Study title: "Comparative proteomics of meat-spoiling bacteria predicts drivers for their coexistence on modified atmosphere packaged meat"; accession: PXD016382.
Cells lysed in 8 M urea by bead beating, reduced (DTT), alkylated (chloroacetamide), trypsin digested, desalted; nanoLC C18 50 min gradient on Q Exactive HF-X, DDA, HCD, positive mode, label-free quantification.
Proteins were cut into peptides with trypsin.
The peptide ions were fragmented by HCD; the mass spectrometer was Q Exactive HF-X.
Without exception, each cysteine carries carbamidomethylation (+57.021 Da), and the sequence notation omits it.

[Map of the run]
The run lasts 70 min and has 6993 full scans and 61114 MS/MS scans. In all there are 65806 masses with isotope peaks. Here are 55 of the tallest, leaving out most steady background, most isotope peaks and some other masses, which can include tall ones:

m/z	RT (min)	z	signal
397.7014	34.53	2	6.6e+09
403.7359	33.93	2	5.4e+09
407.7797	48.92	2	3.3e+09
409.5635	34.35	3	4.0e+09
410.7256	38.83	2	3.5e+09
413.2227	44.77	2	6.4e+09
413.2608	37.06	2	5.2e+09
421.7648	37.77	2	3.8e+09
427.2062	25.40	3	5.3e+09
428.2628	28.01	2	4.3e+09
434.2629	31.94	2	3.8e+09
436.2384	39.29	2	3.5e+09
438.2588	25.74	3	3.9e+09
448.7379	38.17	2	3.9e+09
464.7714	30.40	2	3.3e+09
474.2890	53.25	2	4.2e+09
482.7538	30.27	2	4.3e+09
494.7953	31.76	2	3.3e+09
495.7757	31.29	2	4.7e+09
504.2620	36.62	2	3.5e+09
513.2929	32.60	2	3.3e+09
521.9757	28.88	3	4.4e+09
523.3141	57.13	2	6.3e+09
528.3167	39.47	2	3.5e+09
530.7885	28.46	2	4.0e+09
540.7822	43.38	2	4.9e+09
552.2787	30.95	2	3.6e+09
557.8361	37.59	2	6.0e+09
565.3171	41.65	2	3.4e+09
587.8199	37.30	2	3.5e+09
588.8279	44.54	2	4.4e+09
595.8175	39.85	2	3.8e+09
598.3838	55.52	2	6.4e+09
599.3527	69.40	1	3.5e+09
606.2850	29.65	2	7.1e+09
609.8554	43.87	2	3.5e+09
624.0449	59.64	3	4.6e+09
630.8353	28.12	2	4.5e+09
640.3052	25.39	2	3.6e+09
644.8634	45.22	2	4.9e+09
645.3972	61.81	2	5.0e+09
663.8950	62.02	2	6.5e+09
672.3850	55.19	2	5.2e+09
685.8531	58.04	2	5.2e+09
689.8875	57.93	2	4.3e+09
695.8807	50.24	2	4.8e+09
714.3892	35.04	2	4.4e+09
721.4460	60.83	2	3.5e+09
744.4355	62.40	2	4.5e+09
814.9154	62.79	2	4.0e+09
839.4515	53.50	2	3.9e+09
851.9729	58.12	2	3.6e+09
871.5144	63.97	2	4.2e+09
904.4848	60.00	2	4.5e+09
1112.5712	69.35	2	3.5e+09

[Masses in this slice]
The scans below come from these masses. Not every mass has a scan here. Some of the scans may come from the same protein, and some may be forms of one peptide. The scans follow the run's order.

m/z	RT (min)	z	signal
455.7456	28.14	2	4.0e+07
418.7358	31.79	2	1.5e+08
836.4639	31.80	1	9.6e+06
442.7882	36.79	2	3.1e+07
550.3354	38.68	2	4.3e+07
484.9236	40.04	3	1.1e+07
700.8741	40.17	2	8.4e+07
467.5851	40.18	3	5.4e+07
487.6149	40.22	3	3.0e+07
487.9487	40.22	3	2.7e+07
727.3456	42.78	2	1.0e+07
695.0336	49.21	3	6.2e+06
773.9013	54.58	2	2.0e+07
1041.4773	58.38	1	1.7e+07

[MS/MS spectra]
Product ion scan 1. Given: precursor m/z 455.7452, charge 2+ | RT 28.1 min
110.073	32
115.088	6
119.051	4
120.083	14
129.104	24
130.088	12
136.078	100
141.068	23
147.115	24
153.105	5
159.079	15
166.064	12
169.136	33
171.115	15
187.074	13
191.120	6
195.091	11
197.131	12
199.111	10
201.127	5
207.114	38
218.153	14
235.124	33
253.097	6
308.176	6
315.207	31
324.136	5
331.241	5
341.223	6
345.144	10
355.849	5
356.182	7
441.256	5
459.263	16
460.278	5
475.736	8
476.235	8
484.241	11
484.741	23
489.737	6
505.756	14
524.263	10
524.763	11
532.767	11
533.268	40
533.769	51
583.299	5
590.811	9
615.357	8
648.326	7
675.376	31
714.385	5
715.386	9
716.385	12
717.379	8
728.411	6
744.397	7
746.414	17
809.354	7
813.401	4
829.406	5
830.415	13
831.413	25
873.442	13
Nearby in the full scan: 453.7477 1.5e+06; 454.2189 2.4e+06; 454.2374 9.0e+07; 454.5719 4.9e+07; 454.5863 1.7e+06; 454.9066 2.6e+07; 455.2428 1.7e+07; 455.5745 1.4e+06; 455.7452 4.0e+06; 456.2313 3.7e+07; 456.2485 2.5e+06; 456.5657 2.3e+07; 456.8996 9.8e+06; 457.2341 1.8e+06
Matched peaks: 129.104 [y1-H2O] | 130.088 [y1-NH3] | 136.078 [imm. Y] | 147.115 [y1] | 201.127 [y2-NH3] | 207.114 [a2] | 218.153 [y2] | 331.241 [y3] | 345.144 [internal TNE] | 460.278 [y4] | 675.376 [y6] | 728.411 [y7-H2O] | 746.414 [y7]
Match: YATNEIAK selected as M+1 (prob. 0.99)

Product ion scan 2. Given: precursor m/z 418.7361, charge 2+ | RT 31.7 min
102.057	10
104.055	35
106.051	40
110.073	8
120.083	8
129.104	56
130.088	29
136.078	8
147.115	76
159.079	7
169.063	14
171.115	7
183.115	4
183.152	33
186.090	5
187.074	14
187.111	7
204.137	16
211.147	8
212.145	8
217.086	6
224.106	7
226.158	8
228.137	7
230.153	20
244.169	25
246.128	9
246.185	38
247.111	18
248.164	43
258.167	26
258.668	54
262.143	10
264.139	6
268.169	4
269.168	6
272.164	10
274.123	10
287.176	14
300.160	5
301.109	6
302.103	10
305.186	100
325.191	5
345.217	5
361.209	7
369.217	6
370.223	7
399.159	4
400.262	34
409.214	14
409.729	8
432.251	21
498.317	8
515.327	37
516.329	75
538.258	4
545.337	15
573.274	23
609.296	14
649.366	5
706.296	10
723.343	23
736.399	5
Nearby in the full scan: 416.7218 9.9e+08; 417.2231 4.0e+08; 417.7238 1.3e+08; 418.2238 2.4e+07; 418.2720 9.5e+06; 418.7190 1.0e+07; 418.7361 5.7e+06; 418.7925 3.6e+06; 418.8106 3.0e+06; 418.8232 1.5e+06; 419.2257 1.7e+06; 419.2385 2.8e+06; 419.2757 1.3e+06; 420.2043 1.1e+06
Matched peaks: 129.104 [y1-H2O] | 130.088 [y1-NH3] | 136.078 [imm. Y] | 147.115 [y1] | 246.185 [y2] | 264.139 [a2] | 274.123 [b2-H2O] | 300.160 [internal IAD] | 361.209 [y3] | 409.729 [prec-H2O++] | 432.251 [y4] | 545.337 [y5] | 573.274 [b5-H2O]
Match: QYIADVK (prob. 0.99)
Likely co-fragmented peptide: INAEFDK (2+), giving 228.137 [b2] | 262.143 [y2] | 409.214 [y3] | 538.258 [y4] | 609.296 [y5] | 723.343 [y6]

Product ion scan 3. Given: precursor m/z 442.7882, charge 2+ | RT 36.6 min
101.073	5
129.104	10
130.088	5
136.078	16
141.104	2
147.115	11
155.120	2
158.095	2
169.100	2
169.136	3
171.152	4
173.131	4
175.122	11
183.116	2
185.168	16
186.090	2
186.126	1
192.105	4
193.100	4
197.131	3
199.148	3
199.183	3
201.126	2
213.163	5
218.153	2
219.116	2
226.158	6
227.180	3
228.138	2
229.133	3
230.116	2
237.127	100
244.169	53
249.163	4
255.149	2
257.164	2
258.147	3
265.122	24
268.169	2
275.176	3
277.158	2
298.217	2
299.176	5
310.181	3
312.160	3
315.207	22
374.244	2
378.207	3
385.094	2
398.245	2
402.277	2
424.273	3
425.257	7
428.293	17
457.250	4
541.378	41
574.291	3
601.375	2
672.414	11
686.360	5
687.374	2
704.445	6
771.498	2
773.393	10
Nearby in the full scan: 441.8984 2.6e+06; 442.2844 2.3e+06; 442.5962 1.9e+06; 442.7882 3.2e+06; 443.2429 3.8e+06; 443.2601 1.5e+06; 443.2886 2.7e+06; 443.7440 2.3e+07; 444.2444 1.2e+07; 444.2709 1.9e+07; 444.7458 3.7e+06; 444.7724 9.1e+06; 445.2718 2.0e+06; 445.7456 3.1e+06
Matched peaks: 101.073 [imm. Q] | 129.104 [y1-H2O] | 130.088 [y1-NH3] | 147.115 [y1] | 185.168 [a2] | 213.163 [b2] | 244.169 [y4++] | 257.164 [y2-H2O] | 258.147 [y2-NH3] | 275.176 [y2] | 299.176 [internal ANL] | 374.244 [y3] | 398.245 [b4] | 601.375 [y5] | 672.414 [y6]
Match: LVANLVQK (prob. 0.99)

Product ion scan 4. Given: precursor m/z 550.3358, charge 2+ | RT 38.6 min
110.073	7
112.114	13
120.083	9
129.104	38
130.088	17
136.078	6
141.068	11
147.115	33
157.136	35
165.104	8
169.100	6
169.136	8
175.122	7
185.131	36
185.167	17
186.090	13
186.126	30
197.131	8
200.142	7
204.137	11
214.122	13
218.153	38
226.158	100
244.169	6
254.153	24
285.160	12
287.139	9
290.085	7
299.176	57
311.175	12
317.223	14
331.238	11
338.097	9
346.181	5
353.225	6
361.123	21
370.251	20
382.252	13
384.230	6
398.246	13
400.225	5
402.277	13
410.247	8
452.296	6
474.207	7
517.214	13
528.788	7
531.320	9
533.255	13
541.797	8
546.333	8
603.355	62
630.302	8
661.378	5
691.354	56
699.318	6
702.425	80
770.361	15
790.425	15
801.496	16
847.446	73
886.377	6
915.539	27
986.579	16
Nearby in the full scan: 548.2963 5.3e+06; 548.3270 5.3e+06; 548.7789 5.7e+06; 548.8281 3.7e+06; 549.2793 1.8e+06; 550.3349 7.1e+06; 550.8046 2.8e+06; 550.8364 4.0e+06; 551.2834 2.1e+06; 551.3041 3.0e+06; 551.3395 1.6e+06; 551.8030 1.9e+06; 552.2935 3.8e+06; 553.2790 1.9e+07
Matched peaks: 129.104 [y1-H2O] | 130.088 [y1-NH3] | 147.115 [y1] | 157.136 [a2] | 185.131 [b2] | 186.126 [y2-H2O] | 204.137 [y2] | 285.160 [internal ANV] | 287.139 [internal GTQ] | 299.176 [b3] | 317.223 [y3] | 370.251 [a4] | 384.230 [internal ANVV] | 398.246 [b4] | 400.225 [internal GTQL] | 546.333 [y5] | 603.355 [y6] | 702.425 [y7] | 801.496 [y8] | 915.539 [y9] | 986.579 [y10]
Match: IANVVGTQLGK (prob. 0.99)

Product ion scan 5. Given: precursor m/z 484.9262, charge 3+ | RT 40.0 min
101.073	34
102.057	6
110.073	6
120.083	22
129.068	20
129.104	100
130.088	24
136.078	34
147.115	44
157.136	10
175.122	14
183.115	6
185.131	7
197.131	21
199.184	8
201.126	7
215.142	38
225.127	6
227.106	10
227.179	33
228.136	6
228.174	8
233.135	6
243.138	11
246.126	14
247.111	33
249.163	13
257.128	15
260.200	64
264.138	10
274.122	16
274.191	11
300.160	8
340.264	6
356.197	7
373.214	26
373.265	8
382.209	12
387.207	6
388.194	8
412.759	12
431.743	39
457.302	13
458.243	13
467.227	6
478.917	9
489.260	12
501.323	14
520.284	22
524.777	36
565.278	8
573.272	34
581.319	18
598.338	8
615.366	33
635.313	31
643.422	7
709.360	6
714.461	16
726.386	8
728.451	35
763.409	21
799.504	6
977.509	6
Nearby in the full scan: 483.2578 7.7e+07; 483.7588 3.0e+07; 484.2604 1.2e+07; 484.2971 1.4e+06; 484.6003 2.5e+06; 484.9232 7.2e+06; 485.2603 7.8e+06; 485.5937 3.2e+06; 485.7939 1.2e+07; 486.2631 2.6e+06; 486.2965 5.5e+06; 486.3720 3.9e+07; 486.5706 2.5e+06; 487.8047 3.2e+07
Matched peaks: 101.073 [a1] | 102.057 [imm. E] | 120.083 [imm. F] | 129.104 [y1-H2O] | 130.088 [y1-NH3] | 136.078 [imm. Y] | 147.115 [y1] | 157.136 [internal IA-CO] | 185.131 [internal IA] | 227.106 [internal PE] | 228.174 [internal VK] | 264.138 [a2] | 274.122 [b2-H2O] | 300.160 [internal IAD] | 373.214 [y3] | 382.209 [y6++] | 387.207 [b3-H2O] | 388.194 [b3-NH3] | 431.743 [y7++] | 458.243 [b4-H2O] | 478.917 [prec-H2O+++] | 489.260 [y8++] | 520.284 [y4] | 524.777 [y9++] | 573.272 [b5-H2O] | 581.319 [y10++] | 635.313 [y5] | 763.409 [y6] | 977.509 [y8]
Match: QYIADVKDFPEK (prob. 0.99)

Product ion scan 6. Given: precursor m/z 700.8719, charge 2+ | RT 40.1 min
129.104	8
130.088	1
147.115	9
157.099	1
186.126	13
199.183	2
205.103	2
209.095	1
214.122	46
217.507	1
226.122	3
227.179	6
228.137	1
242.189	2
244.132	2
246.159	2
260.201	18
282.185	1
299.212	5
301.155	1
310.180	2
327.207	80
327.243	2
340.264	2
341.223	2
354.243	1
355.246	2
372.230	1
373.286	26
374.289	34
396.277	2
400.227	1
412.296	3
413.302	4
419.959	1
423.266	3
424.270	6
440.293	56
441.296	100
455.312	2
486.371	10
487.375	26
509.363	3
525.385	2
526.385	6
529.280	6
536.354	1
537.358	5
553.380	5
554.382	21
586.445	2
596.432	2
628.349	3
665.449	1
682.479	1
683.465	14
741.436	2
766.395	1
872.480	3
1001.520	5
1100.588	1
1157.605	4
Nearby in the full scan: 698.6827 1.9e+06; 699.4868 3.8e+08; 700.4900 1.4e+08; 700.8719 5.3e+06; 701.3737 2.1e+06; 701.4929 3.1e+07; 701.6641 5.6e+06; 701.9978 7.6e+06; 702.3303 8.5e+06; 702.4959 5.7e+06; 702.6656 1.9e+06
Matched peaks: 226.122 [b2-H2O] | 244.132 [b2] | 246.159 [y2] | 301.155 [b3] | 372.230 [a4] | 400.227 [b4] | 529.280 [y5] | 628.349 [y6] | 741.436 [y7] | 872.480 [y8] | 1001.520 [y9] | 1100.588 [y10] | 1157.605 [y11]
Match: DKGVEMIVGPEAR (prob. 0.90)

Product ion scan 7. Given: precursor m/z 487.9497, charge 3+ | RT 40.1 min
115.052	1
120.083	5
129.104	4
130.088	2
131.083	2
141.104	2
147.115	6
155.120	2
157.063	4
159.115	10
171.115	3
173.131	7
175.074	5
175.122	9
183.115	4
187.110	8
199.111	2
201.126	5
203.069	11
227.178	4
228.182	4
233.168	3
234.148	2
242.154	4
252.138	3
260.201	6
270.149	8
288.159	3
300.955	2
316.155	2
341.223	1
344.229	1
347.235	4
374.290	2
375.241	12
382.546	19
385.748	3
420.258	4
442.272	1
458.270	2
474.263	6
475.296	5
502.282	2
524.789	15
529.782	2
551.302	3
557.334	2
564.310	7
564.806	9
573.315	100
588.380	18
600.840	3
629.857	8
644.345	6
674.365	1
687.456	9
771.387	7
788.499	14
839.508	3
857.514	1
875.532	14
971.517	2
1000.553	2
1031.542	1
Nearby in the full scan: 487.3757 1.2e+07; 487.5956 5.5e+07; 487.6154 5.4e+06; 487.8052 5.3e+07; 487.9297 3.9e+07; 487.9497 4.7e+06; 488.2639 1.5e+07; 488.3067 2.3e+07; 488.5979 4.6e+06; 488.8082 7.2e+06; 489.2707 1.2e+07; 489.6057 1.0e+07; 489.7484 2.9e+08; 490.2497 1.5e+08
Matched peaks: 120.083 [imm. F] | 129.104 [y1-H2O] | 130.088 [y1-NH3] | 147.115 [y1] | 233.168 [a2] | 442.272 [y4-H2O] | 557.334 [y5] | 600.840 [y11++] | 644.345 [b6-H2O] | 674.365 [y12++] | 1000.553 [y9]
Match: IFSLNSNKPLAEK selected as M+1 (prob. 0.75)

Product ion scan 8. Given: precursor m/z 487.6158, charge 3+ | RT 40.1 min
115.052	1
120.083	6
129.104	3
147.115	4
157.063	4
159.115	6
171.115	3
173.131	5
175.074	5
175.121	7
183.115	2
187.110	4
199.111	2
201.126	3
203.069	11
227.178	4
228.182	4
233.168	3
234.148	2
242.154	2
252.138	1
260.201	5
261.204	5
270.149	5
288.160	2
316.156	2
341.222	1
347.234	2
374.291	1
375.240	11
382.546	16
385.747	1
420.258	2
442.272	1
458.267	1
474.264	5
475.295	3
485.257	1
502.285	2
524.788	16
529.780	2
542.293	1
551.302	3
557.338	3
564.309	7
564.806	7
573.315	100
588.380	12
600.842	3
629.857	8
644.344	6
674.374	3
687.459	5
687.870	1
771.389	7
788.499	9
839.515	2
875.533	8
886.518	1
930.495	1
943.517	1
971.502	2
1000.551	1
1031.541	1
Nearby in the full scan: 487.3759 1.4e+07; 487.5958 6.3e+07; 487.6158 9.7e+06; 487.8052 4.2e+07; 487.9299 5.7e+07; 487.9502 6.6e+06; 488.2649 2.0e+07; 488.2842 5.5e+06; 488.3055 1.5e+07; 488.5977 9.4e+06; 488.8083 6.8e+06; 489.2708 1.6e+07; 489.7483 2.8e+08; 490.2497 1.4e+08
Matched peaks: 120.083 [imm. F] | 129.104 [y1-H2O] | 147.115 [y1] | 233.168 [a2] | 442.272 [y4-H2O] | 557.338 [y5] | 600.842 [y11++] | 644.344 [b6-H2O] | 674.374 [y12++] | 886.518 [y8] | 1000.551 [y9]
Match: IFSLNSNKPLAEK (prob. 0.90)

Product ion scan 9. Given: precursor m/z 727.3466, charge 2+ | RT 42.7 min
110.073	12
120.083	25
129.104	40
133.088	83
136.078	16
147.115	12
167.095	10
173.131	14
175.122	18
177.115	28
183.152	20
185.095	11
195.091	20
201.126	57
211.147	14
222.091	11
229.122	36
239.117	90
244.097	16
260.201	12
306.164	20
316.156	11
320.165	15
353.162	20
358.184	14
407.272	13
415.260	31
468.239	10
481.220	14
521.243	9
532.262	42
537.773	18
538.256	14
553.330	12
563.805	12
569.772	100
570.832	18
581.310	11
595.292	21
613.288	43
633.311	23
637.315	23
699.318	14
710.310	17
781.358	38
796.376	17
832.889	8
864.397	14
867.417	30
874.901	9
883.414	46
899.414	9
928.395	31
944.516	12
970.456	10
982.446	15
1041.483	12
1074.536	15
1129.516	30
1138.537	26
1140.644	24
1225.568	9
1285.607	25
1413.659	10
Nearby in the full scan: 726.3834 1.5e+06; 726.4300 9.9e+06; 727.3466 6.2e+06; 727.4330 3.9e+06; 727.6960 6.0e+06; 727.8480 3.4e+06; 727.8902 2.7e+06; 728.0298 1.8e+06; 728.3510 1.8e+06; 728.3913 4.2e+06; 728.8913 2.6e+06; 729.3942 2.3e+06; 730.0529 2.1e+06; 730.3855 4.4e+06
Matched peaks: 136.078 [imm. Y] | 175.122 [y1] | 201.126 [a2] | 229.122 [b2] | 244.097 [internal ADG] | 316.156 [b3] | 358.184 [internal PLM[Oxidation]] | 521.243 [y9++] | 537.773 [y10-CH4SO++] | 569.772 [y10++] | 595.292 [y5] | 613.288 [y11++] | 781.358 [y7] | 864.397 [y8-CH4SO] | 928.395 [y8] | 1041.483 [y9] | 1074.536 [y10-CH4SO] | 1138.537 [y10] | 1225.568 [y11]
Match: DISPLM[Oxidation]ADGEAYR (prob. 0.99)

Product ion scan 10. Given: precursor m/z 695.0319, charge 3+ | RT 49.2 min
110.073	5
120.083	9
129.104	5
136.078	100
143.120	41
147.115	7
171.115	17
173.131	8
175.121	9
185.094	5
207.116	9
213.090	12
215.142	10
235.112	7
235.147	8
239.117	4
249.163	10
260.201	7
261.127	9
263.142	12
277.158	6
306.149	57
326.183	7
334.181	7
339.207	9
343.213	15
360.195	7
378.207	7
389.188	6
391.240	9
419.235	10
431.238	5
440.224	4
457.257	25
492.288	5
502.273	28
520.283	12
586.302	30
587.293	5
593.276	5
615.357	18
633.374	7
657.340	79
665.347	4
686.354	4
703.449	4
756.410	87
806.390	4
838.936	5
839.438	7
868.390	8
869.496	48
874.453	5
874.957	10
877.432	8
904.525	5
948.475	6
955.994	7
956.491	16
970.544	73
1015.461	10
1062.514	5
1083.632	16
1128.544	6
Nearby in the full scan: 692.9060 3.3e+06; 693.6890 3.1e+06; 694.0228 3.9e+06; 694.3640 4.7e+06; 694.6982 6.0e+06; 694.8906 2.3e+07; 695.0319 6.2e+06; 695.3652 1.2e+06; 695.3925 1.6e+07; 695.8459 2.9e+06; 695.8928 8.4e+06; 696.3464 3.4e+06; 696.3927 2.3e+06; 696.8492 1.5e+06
Matched peaks: 110.073 [imm. H] | 120.083 [imm. F] | 129.104 [y1-H2O] | 136.078 [imm. Y] | 143.120 [a2] | 147.115 [y1] | 171.115 [b2] | 260.201 [y2] | 334.181 [b3] | 703.449 [y7] | 838.936 [y16++] | 839.438 [y16++ isotope] | 874.453 [y17++] | 874.957 [y17++ isotope] | 904.525 [y9] | 955.994 [y18++] | 956.491 [y18++ isotope]
Match: AVYACASHGLFSNGATTILK selected as M+2 (prob. 0.80)

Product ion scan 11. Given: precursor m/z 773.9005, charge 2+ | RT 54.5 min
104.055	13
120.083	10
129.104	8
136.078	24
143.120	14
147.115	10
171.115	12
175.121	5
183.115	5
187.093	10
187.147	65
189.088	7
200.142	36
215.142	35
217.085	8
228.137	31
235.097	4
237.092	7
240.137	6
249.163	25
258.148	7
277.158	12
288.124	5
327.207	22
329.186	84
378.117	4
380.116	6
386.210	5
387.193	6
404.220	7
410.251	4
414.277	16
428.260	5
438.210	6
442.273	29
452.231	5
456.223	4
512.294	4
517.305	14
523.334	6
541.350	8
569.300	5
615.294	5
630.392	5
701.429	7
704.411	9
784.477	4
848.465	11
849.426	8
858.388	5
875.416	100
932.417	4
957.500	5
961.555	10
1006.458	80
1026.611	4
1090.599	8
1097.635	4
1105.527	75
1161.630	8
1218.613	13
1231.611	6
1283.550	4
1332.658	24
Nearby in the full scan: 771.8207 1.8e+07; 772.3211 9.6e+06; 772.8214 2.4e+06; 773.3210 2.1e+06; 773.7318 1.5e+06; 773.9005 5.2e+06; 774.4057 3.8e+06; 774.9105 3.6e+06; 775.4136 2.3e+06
Matched peaks: 104.055 [imm. M] | 136.078 [imm. Y] | 175.121 [y1] | 187.147 [a2] | 200.142 [internal IN-CO] | 215.142 [b2] | 228.137 [internal IN] | 327.207 [internal NIV] | 329.186 [b3] | 414.277 [a4] | 438.210 [y7++] | 442.273 [b4] | 452.231 [y4] | 523.334 [b5-H2O] | 615.294 [y5] | 858.388 [y7-NH3] | 875.416 [y7] | 1006.458 [y8] | 1105.527 [y9] | 1218.613 [y10] | 1332.658 [y11]
Match: TINIVMPYYGYGR (prob. 0.99)

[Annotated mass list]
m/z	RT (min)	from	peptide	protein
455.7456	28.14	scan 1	YATNEIAK selected as M+1	apt
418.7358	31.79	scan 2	QYIADVK	apt
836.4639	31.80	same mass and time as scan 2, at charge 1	QYIADVK	apt
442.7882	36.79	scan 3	LVANLVQK	prs
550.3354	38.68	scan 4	IANVVGTQLGK	prs
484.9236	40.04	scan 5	QYIADVKDFPEK	apt
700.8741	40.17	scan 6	DKGVEMIVGPEAR	apt
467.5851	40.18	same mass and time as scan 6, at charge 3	DKGVEMIVGPEAR	apt
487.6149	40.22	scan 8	IFSLNSNKPLAEK	prs
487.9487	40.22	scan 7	IFSLNSNKPLAEK selected as M+1 (uncertain)	prs, if the peptide is right
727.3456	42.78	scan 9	DISPLM[Oxidation]ADGEAYR	apt
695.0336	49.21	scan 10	AVYACASHGLFSNGATTILK selected as M+2 (uncertain)	prs, if the peptide is right
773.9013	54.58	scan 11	TINIVMPYYGYGR	prs
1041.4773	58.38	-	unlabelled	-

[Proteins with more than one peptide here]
- Scans 1, 2, 5, 6 and 9: 5 peptides of Adenine phosphoribosyltransferase (apt, A0A2R8A0D0). These scans cover residues 5-16, 22-42 and 46-58 of its 170 residues.
- Scans 3, 4, 8 and 11: 4 peptides of Putative ribose-phosphate pyrophosphokinase (prs, A0A5F0N4F1). These scans cover residues 12-35, 90-102 and 117-124 of its 319 residues. Scans 7 and 10 may belong here too.